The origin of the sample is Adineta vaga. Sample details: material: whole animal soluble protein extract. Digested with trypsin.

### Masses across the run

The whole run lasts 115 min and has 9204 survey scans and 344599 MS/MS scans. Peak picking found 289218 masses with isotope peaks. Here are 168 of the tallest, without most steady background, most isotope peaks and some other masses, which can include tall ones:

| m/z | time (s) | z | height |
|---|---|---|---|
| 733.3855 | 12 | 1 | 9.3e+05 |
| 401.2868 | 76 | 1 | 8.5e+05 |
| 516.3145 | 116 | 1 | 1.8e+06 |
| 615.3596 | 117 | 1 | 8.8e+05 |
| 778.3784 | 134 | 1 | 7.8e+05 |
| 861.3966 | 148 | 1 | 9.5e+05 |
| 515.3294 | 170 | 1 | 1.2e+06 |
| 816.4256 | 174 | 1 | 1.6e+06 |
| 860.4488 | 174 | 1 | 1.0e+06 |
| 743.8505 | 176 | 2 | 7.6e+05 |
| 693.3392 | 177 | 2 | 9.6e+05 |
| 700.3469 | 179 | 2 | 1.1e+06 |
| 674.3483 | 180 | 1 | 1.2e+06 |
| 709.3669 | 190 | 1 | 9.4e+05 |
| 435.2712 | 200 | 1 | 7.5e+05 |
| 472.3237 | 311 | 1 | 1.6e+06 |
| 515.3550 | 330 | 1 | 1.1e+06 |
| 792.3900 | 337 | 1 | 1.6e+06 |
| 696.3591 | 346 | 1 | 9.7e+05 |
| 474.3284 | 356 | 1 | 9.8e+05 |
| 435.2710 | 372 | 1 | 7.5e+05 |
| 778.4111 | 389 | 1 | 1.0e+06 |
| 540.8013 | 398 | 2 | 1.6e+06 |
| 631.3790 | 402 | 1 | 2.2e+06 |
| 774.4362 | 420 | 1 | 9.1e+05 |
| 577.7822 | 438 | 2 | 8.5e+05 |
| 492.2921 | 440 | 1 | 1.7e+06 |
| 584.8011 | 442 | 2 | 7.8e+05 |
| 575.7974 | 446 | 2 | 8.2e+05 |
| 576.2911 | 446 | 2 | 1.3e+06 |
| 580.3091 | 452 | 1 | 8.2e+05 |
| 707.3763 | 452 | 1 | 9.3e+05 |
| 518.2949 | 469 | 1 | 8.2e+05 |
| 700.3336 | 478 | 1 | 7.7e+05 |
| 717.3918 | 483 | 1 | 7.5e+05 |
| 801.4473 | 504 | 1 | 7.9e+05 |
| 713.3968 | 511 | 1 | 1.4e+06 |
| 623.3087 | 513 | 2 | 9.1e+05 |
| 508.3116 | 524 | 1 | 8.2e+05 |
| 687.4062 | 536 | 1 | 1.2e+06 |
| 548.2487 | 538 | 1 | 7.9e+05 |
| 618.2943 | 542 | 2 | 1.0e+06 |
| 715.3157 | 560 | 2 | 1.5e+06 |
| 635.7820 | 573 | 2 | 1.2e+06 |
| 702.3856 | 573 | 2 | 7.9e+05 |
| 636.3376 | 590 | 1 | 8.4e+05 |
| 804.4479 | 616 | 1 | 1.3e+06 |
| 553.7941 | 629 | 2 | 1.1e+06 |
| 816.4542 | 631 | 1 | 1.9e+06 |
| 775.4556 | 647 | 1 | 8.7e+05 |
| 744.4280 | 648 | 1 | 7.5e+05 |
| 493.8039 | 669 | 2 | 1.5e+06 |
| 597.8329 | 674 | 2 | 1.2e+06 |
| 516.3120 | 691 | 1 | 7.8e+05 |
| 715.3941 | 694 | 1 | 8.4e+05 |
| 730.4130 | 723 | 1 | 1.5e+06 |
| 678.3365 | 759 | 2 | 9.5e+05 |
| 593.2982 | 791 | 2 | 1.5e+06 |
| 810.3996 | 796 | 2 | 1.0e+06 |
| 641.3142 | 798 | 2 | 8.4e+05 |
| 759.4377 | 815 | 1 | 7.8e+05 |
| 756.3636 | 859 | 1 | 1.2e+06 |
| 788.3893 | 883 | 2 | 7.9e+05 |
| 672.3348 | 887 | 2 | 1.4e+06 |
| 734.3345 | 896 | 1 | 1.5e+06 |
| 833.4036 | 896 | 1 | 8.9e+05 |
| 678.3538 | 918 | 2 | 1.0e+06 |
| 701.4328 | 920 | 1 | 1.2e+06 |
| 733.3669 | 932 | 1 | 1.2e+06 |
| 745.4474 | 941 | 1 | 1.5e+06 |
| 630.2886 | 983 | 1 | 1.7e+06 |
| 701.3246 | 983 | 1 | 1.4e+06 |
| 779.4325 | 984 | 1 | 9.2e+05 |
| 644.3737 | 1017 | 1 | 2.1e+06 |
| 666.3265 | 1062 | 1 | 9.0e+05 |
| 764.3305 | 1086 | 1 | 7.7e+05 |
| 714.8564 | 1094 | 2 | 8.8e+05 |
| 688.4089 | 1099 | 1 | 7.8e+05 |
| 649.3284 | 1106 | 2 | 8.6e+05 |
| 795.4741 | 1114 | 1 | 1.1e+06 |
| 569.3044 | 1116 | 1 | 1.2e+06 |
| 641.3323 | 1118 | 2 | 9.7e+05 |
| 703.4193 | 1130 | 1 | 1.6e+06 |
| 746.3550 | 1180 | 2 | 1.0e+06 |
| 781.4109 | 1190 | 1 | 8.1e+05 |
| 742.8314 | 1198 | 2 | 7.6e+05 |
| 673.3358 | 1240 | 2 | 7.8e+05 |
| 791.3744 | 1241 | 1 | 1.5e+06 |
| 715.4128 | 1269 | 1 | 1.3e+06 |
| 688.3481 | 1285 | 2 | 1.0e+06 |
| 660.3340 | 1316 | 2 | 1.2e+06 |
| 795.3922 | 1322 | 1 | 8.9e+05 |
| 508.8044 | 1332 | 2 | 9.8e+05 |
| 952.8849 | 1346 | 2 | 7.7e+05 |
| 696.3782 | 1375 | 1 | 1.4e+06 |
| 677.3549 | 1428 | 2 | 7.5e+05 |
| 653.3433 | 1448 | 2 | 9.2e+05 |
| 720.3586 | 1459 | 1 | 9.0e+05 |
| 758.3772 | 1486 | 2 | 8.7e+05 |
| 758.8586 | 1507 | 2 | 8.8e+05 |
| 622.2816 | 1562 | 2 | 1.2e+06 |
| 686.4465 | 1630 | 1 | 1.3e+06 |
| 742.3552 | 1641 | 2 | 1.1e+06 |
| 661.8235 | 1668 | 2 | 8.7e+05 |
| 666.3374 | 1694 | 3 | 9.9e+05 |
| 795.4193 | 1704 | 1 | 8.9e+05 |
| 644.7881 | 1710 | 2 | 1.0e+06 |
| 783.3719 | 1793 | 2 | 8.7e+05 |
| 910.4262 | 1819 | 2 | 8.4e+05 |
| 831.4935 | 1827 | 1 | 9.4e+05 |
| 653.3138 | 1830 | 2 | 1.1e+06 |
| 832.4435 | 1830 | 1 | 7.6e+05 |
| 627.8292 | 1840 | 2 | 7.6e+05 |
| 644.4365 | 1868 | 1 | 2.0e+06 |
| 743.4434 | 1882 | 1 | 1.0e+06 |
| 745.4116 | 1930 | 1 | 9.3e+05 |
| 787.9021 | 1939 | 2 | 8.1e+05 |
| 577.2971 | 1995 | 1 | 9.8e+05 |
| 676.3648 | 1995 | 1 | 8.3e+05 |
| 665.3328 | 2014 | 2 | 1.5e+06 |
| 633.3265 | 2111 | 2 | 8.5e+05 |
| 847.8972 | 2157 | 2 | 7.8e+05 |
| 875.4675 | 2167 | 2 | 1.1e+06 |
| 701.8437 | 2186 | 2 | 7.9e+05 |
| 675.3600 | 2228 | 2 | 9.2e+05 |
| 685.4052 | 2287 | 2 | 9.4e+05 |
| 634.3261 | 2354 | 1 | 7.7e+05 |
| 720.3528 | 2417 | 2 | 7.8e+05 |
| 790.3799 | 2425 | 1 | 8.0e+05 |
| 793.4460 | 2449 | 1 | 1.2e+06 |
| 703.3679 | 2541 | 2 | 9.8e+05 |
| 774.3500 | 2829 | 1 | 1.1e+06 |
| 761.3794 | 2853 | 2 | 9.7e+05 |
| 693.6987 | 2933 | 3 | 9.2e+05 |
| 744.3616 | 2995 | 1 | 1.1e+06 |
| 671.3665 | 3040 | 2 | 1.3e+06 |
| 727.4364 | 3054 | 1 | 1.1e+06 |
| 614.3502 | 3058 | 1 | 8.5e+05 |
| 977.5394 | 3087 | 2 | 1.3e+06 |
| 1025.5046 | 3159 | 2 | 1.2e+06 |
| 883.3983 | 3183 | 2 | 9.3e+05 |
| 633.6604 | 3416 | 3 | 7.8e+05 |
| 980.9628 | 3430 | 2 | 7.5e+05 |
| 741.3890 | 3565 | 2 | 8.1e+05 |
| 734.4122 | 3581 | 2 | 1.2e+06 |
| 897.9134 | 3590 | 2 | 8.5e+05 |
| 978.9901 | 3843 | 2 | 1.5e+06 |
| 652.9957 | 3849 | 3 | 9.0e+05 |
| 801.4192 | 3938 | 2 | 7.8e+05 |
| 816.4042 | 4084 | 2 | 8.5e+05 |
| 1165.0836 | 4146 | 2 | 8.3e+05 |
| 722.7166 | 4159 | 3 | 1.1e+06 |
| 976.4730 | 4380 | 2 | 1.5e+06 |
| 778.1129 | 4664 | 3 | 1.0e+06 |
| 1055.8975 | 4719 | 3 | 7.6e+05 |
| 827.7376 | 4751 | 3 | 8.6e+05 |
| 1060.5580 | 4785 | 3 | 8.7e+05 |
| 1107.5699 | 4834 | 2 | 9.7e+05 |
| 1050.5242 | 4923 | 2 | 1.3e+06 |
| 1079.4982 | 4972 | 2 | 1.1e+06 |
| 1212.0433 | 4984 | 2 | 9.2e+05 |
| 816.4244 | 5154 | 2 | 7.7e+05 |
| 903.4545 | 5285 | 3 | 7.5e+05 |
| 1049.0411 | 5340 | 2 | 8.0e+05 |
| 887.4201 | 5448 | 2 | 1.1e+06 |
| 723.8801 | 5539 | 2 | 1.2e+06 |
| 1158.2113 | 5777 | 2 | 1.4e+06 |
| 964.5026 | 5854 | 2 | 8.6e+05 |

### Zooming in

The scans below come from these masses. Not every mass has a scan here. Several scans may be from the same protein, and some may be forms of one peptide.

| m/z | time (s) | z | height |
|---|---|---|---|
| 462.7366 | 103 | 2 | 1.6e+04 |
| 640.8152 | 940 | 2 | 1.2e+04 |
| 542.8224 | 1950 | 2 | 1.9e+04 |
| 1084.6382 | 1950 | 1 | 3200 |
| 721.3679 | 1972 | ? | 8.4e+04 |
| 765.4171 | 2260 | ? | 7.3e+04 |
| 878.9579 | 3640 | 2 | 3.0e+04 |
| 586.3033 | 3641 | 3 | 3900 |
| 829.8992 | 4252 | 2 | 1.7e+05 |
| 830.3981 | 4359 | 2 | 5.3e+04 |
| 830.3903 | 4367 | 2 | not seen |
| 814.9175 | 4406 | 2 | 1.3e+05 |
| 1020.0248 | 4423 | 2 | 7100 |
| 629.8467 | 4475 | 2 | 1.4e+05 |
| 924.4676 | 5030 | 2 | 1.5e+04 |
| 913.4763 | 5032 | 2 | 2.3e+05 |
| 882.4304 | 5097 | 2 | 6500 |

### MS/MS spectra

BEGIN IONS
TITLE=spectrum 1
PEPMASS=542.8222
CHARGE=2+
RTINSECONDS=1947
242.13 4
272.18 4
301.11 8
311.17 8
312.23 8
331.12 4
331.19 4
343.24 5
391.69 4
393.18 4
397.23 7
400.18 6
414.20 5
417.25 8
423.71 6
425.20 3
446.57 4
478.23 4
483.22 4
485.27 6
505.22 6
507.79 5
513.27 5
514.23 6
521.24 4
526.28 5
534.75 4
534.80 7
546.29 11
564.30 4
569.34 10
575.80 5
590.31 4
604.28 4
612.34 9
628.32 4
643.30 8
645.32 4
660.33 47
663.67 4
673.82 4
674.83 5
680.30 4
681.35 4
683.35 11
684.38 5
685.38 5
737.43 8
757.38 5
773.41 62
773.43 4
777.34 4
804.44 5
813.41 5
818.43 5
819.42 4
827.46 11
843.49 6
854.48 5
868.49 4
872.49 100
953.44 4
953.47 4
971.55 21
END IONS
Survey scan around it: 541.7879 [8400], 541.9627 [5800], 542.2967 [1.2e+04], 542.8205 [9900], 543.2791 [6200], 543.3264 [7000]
Proposed peptide: IVVLNEGVNK 0.98
Peaks accounted for:
ion	m/z
b3	312.23
int NEGV	400.18
int LNEG	414.20
y4	417.25
y5	546.29
y6-NH3	643.30
y6	660.33
y7	773.41
y8-H2O	854.48
y8	872.49
y9	971.55

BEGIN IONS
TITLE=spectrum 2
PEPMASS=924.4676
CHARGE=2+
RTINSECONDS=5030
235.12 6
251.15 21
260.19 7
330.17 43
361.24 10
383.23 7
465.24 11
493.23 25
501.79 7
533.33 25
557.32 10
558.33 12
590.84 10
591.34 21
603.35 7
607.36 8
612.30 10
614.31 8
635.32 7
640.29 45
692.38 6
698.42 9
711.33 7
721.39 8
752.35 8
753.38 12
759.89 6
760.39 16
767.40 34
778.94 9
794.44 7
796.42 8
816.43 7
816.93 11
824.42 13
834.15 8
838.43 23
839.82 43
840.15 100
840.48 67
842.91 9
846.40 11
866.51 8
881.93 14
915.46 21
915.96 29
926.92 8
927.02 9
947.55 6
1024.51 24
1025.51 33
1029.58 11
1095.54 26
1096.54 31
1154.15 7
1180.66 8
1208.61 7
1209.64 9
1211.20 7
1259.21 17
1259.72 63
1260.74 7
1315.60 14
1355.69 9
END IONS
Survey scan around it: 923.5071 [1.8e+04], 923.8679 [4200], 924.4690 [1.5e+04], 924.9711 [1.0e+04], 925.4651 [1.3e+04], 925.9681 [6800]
Proposed peptide: SEIYFIAWAPDTATIK with a sodium ion in place of a proton (+21.982 Da); the site is not settled 0.90
Peaks accounted for:
ion	m/z
y2	260.19
b3	330.17
y3	361.24
a4	465.24
b4	493.23
y5	533.33
a5	612.30
b5	640.29
b6	753.38
y13 2+	759.89
y7	767.40
a7	796.42
y14 2+	816.43
y14 2+ M+1	816.93
b7	824.42
y8	838.43
parent-H2O 2+	915.46
parent-NH3 2+	915.96
y9	1024.51
y10	1095.54
y10 M+1	1096.54
b11	1315.60
y12	1355.69

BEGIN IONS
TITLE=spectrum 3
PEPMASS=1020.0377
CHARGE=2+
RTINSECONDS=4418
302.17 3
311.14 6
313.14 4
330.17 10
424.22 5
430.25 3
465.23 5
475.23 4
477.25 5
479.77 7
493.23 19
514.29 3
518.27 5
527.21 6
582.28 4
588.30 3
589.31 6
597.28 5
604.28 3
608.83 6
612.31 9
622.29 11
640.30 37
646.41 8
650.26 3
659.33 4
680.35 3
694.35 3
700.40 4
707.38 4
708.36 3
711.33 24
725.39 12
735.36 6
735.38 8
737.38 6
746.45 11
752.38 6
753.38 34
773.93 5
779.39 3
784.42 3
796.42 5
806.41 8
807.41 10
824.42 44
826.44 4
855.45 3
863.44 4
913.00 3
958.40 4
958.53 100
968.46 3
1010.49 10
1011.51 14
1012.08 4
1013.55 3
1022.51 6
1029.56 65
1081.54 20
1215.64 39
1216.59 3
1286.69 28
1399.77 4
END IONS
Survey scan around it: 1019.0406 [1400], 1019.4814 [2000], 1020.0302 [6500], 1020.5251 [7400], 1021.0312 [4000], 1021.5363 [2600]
Relative to scan 2, this peptide measures about 191.14 Da heavier. Shared peaks include scan 2's b3, b4, b5, b6 and b7. Moved by the same mass, divided by the ion's charge: scan 2's y7 to 958.53 (y8 here), y8 to 1029.56 (y9 here), y9 to 1215.64 (y10 here), y10 to 1286.69 (y11 here), y13 2+ to 855.45 (y14 2+ here).
Proposed peptide: SEIYFIAWAPDTATIK(cam)R 0.65
Peaks accounted for:
ion	m/z
a3	302.17
int YF	311.14
b3	330.17
int IYF	424.22
a4	465.23
b4-H2O	475.23
y8 2+	479.77
b4	493.23
int FIAW	518.27
a5	612.31
b5-H2O	622.29
b5	640.30
y12 2+	700.40
a6	725.39
b6-H2O	735.38
y6	746.45
b6	753.38
y13 2+	773.93
a7	796.42
b7-H2O	806.41
b7	824.42
y14 2+	855.45
y8	958.53
b8	1010.49
y9	1029.56
b9	1081.54
y10	1215.64
y11	1286.69
y12	1399.77

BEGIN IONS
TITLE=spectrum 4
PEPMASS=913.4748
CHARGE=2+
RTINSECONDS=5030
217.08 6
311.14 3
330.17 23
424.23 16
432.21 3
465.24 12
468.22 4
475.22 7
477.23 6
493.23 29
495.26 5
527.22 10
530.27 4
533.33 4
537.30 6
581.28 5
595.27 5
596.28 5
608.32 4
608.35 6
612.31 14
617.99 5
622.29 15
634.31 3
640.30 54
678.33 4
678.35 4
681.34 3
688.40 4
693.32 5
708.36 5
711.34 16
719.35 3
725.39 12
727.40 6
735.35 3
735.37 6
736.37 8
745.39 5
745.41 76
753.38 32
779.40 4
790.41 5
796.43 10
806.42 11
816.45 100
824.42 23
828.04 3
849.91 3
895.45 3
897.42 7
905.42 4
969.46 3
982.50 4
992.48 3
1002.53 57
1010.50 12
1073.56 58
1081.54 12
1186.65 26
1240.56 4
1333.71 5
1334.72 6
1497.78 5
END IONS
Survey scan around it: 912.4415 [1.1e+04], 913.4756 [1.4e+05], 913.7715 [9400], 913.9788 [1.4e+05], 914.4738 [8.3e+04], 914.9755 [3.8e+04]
Compared with scan 2, this peptide measures about 21.99 Da lighter. Shared peaks include scan 2's b3, b4, b5, b6, b7 and y5. Moved by the same mass: scan 2's y7 to 745.41, y8 to 816.45, y9 to 1002.53, y10 to 1073.56, y12 to 1333.71.
Proposed peptide: SEIYFIAWAPDTATIK 0.99
Peaks accounted for:
ion	m/z
b2	217.08
int YF	311.14
b3	330.17
int IYF	424.23
a4	465.24
b4-H2O	475.22
b4	493.23
int YFIA	495.26
y5	533.33
a5	612.31
b5-H2O	622.29
b5	640.30
a6	725.39
y7-H2O	727.40
b6-H2O	735.37
y7	745.41
b6	753.38
y14-H2O 2+	796.43
b7-H2O	806.42
y8	816.45
b7	824.42
a8	982.50
b8-H2O	992.48
y9	1002.53
b8	1010.50
y10	1073.56
b9	1081.54
y11	1186.65
y12	1333.71
y12 M+1	1334.72

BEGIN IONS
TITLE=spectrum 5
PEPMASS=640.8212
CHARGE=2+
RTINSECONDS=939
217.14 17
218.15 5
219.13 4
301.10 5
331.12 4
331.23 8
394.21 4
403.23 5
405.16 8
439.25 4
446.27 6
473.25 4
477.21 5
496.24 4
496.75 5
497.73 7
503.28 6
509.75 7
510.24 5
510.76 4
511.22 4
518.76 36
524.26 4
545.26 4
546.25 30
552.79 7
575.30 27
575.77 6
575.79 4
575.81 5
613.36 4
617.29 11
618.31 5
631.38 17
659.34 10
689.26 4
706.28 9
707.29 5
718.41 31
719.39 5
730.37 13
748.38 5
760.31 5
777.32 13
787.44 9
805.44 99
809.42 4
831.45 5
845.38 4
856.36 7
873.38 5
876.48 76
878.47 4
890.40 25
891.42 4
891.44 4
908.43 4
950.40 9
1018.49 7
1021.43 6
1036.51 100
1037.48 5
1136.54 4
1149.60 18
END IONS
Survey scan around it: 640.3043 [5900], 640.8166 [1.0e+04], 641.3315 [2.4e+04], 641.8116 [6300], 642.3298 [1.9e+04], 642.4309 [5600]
Proposed peptide: MLC(cam)ASSK(cam)DALK 0.65 or MLC(cam)ASSKD(cam)ALK 0.10
Fragments explained for the leading candidate:
ion	m/z
a2	217.14
y3	331.23
y7-H2O 2+	394.21
y7 2+	403.23
b3	405.16
y4	446.27
y9-H2O 2+	509.75
y9-NH3 2+	510.24
b9 2+	511.22
y9 2+	518.76
y10 2+	575.30
y5-H2O	613.36
y5	631.38
y6	718.41
y7-H2O	787.44
y7	805.44
y8	876.48
b8	950.40
y9-H2O	1018.49
b9	1021.43
y9	1036.51
y10	1149.60

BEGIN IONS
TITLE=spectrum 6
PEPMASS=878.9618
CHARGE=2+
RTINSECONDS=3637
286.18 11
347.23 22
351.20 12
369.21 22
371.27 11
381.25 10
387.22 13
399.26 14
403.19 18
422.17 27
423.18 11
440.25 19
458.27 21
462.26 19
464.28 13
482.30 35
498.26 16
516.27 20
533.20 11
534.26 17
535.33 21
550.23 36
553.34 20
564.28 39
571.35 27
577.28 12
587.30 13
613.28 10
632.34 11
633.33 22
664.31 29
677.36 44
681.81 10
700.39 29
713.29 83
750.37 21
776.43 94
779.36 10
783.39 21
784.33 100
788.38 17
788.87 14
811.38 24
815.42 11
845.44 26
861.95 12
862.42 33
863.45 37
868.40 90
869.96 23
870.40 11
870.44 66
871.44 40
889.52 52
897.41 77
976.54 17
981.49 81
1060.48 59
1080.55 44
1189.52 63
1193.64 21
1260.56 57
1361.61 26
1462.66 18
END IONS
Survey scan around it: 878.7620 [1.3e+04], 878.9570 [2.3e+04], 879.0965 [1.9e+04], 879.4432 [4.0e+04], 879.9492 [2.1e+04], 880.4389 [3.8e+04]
Proposed peptide: KNTGYLVLGFSDDISK 0.99
Peaks accounted for:
ion	m/z
y3	347.23
y4	462.26
b5	564.28
y5	577.28
y6	664.31
b6	677.36
b7	776.43
y7	811.38
y8	868.40
parent-H2O 2+	869.96
parent-NH3 2+	870.44
b8	889.52
y9	981.49
y10	1080.55
y11	1193.64

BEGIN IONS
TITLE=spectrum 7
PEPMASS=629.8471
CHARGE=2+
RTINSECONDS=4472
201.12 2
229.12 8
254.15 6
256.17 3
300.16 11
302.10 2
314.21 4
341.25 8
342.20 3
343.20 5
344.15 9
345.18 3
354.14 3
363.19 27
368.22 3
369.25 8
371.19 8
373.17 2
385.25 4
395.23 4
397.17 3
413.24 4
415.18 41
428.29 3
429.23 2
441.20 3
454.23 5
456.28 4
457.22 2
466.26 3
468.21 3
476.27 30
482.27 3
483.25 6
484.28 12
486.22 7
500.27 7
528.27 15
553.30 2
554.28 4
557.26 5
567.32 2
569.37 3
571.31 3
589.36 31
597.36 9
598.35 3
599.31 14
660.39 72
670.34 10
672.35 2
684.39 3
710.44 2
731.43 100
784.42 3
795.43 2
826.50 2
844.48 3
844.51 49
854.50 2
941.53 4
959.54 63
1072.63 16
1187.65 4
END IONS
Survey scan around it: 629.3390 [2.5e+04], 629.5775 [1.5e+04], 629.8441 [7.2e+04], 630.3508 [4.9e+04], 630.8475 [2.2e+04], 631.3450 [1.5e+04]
Proposed peptide: ADLDLAAIISEK 0.99
Peaks accounted for:
ion	m/z
int DL	229.12
int LAA	256.17
b3	300.16
int IIS	314.21
int LDL	342.20
int DLD	344.15
y3-H2O	345.18
y3	363.19
int LAAI	369.25
int DLAA	371.19
int AIIS	385.25
b4-H2O	397.17
int LDLA	413.24
b4	415.18
y4	476.27
a5	500.27
b5	528.27
a6	571.31
y5	589.36
b6	599.31
y6	660.39
b7	670.34
y7	731.43
y8	844.51
y9-H2O	941.53
y9	959.54
y10	1072.63
y11	1187.65

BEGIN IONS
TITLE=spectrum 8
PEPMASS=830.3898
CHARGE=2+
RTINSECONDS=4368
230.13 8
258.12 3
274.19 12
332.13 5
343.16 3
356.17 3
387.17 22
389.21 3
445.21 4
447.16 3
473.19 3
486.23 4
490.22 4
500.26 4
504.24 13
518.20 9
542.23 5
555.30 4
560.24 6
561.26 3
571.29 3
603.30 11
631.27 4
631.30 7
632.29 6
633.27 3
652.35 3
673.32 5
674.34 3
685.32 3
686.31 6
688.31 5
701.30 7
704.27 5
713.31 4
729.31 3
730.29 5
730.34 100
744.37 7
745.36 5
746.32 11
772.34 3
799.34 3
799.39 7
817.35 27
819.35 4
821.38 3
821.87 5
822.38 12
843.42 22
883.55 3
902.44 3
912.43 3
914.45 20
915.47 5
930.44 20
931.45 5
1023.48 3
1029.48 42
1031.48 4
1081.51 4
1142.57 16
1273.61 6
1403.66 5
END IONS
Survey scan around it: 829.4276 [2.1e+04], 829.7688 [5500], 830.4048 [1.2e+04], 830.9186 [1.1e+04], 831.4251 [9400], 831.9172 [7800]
Proposed peptide: WAEMLDALPEN(deam)DVR 0.98
Peaks accounted for:
ion	m/z
a2	230.13
b2	258.12
y2	274.19
int AEM	332.13
b3	387.17
y3	389.21
int AEML	445.21
y4-H2O	486.23
a4	490.22
y4	504.24
b4	518.20
a5	603.30
b5	631.30
y5	633.27
y6-NH3	713.31
y6	730.34
b6	746.32
b7-H2O	799.34
b7	817.35
parent-H2O 2+	821.38
parent-NH3 2+	821.87
y7	843.42
a8	902.44
b8-H2O	912.43
y8	914.45
b8	930.44
y9	1029.48
y10	1142.57
y11	1273.61

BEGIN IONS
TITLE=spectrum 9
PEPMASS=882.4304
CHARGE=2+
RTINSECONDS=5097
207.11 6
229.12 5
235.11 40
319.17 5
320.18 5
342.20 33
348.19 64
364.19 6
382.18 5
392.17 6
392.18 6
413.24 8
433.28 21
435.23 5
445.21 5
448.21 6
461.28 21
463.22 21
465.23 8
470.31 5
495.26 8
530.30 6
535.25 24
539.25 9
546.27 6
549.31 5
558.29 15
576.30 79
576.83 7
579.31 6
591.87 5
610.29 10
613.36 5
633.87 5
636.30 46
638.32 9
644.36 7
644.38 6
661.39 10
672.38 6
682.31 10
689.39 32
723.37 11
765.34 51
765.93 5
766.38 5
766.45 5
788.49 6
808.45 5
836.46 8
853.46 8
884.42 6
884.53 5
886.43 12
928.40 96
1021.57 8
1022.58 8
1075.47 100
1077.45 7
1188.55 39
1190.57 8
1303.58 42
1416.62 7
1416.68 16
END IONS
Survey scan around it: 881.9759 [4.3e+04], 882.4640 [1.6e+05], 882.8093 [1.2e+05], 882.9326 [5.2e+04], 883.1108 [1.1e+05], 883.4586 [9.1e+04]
Proposed peptide: none found

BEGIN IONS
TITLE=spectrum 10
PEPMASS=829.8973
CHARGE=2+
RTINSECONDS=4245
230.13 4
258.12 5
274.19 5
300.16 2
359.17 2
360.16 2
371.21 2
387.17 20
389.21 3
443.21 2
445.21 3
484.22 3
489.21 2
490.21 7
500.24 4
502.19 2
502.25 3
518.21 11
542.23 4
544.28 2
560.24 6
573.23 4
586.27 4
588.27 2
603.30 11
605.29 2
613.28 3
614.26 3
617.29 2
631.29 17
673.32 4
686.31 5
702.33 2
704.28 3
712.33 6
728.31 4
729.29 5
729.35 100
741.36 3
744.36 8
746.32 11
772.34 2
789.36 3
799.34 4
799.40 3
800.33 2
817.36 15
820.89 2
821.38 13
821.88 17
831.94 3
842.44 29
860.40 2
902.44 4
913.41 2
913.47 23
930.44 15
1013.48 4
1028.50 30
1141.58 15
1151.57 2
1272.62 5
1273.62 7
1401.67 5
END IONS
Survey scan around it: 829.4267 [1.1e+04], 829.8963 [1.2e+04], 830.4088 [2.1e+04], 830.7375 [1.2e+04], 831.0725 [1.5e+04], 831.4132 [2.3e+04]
Relative to scan 8, this peptide measures about 0.99 Da lighter. The peaks in common include that scan's b3, b4, b5, b6, b7, b8, y2 and y3. Moved by the same mass: that scan's y6 to 729.35, y7 to 842.44, y8 to 913.47, y9 to 1028.50, y10 to 1141.58.
Proposed peptide: WAEMLDALPENDVR 0.99
Peaks accounted for:
ion	m/z
a2	230.13
b2	258.12
y2	274.19
int LDA	300.16
a3	359.17
y3-H2O	371.21
b3	387.17
y3	389.21
int AEML	445.21
a4	490.21
b4	518.21
a5	603.30
b5-H2O	613.28
b5	631.29
y6-NH3	712.33
b6-H2O	728.31
y6	729.35
b6	746.32
a7	789.36
b7-H2O	799.34
b7	817.36
parent-H2O 2+	820.89
parent-NH3 2+	821.38
parent-NH3 2+ M+1	821.88
y7	842.44
a8	902.44
y8	913.47
b8	930.44
y9	1028.50
y10	1141.58
y11	1272.62
y11 M+1	1273.62
y12	1401.67

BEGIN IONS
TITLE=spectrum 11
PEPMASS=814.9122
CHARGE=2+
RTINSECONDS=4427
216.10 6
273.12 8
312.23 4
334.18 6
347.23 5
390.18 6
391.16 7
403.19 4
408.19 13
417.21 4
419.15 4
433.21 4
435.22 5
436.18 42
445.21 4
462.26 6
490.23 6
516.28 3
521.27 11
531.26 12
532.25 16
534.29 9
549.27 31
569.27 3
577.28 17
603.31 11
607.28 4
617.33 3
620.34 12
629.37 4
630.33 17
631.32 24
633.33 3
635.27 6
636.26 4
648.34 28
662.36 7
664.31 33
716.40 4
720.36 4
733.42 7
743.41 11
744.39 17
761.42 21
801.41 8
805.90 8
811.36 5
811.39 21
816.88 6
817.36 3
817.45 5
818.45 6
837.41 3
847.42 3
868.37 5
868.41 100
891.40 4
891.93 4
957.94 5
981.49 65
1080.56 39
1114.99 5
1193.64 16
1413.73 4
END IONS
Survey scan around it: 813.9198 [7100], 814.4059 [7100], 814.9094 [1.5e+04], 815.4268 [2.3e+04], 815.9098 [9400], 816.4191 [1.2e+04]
Relative to scan 6, this peptide measures about 128.10 Da lighter. Shared peaks include scan 6's y4, y5, y6, y7, y8, y9, y10 and y11. Shifted by that mass: scan 6's b5 to 436.18 (b4 here), b6 to 549.27 (b5 here), b7 to 648.34 (b6 here), b8 to 761.42 (b7 here).
Proposed peptide: NTGYLVLGFSDDISK 0.99
Peaks accounted for:
ion	m/z
b2	216.10
b3	273.12
y3	347.23
a4	408.19
int TGYL	435.22
b4	436.18
y4	462.26
a5	521.27
b5-H2O	531.26
b5-NH3	532.25
b5	549.27
y5	577.28
a6	620.34
b6-H2O	630.33
b6-NH3	631.32
b6	648.34
y6	664.31
a7	733.42
b7-H2O	743.41
b7-NH3	744.39
b7	761.42
b8-NH3	801.41
parent-H2O 2+	805.90
y7	811.39
b8	818.45
y8	868.41
y9	981.49
y10	1080.56
y11	1193.64
y13	1413.73

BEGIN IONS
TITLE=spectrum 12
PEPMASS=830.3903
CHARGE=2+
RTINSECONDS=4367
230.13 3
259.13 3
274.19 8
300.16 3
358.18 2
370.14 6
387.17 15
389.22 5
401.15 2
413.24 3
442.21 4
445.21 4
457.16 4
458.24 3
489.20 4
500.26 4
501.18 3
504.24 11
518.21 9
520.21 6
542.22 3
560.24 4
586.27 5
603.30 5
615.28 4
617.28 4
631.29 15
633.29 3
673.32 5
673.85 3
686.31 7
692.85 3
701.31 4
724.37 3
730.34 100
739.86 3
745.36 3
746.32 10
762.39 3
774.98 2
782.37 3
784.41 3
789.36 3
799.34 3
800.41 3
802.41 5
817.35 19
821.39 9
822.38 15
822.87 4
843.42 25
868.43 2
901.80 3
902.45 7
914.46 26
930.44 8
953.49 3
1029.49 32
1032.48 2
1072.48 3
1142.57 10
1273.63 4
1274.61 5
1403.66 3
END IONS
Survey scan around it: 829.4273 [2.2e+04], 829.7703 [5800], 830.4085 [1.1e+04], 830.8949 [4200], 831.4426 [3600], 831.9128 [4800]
Same precursor as scan 8 and at about the same time. The peaks in common include that scan's y3, y4, y5, y6, y7, y8, y9 and y10.
Proposed peptide: WAEMLDALPEN(deam)DVR 0.99
Peaks accounted for:
ion	m/z
a2	230.13
y2	274.19
int LDA	300.16
b3	387.17
y3	389.22
int LDAL	413.24
int AEML	445.21
int PEN(deam)D	457.16
int EMLD	489.20
y4	504.24
b4	518.21
a5	603.30
y5-H2O	615.28
b5	631.29
y5	633.29
y6	730.34
b6	746.32
a7	789.36
b7-H2O	799.34
b7	817.35
parent-H2O 2+	821.39
y7	843.42
a8	902.45
y8	914.46
b8	930.44
y9	1029.49
y10	1142.57

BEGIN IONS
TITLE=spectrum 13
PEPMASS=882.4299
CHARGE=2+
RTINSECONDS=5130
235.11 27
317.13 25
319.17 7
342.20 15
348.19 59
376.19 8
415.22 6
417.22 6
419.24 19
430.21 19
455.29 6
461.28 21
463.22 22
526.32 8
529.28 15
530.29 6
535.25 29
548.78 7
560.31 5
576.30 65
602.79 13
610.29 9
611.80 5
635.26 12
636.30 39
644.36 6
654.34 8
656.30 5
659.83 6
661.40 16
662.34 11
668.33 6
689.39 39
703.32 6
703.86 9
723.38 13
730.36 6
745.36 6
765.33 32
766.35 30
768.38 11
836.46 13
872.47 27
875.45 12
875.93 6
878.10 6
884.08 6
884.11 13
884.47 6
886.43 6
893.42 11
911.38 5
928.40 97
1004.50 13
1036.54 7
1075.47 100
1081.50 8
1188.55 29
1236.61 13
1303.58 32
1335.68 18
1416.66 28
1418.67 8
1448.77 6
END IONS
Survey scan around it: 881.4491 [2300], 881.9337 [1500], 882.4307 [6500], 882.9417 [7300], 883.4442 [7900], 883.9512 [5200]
Proposed peptide: none found

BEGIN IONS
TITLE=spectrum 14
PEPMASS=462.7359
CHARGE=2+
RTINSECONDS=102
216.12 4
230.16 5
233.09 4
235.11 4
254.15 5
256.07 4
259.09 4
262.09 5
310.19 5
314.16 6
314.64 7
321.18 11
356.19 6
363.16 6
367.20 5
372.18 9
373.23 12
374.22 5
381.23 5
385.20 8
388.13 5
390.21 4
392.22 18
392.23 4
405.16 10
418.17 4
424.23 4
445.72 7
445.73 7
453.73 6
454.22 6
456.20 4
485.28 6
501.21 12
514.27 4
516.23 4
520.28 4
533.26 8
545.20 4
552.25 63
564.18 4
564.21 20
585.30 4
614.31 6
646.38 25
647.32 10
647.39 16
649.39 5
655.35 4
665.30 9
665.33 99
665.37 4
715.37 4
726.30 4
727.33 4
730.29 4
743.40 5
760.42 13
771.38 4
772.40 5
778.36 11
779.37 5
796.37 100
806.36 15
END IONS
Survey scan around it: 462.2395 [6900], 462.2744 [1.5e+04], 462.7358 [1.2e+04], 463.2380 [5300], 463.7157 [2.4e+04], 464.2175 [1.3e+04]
Proposed peptide: KMLC(cam)ASSK 0.99
Peaks accounted for:
ion	m/z
y3	321.18
b3	373.23
y4	392.22
int MLC(cam)	405.16
parent-H2O 2+	453.73
b4-NH3	516.23
b4	533.26
y5	552.25
y6-H2O	647.32
y6	665.33
b7	778.36
y7	796.37

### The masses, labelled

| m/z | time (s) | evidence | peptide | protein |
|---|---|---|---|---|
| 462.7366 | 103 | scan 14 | KMLC(cam)ASSK | ADF-H domain-containing protein (A0A813UL62) |
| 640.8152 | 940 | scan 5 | MLC(cam)ASSK(cam)DALK (uncertain) | ADF-H domain-containing protein (A0A813UL62), if the peptide is right |
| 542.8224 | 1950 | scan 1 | IVVLNEGVNK | ADF-H domain-containing protein (A0A813UL62) |
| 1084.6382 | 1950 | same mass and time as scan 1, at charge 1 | IVVLNEGVNK | ADF-H domain-containing protein (A0A813UL62) |
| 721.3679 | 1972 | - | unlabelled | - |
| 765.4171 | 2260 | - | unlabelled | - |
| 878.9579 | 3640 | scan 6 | KNTGYLVLGFSDDISK | ADF-H domain-containing protein (A0A813UL62) |
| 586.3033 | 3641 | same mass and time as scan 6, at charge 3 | KNTGYLVLGFSDDISK | ADF-H domain-containing protein (A0A813UL62) |
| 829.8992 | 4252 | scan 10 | WAEMLDALPENDVR | ADF-H domain-containing protein (A0A813UL62) |
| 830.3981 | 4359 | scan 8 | WAEMLDALPEN(deam)DVR | ADF-H domain-containing protein (A0A813UL62) |
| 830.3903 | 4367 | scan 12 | WAEMLDALPEN(deam)DVR | ADF-H domain-containing protein (A0A813UL62) |
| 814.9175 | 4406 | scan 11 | NTGYLVLGFSDDISK | ADF-H domain-containing protein (A0A813UL62) |
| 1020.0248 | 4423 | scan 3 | SEIYFIAWAPDTATIK(cam)R (uncertain) | ADF-H domain-containing protein (A0A813UL62), if the peptide is right |
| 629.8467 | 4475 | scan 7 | ADLDLAAIISEK | ADF-H domain-containing protein (A0A813UL62) |
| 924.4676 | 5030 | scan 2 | SEIYFIAWAPDTATIK and a sodium ion in place of a proton (+21.982 Da), position not fixed by the fragments | ADF-H domain-containing protein (A0A813UL62) |
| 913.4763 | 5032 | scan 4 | SEIYFIAWAPDTATIK | ADF-H domain-containing protein (A0A813UL62) |
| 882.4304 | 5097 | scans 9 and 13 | unlabelled | - |

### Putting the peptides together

- Scans 1, 2, 4, 6, 7, 8, 10, 11, 12 and 14: 7 peptides of ADF-H domain-containing protein (EDS130_LOCUS6350, A0A813UL62, Adineta ricciae). These scans cover residues 25-50, 64-77, 93-108, 110-117 and 137-148 of its 152 residues. Scans 3 and 5 may belong here too.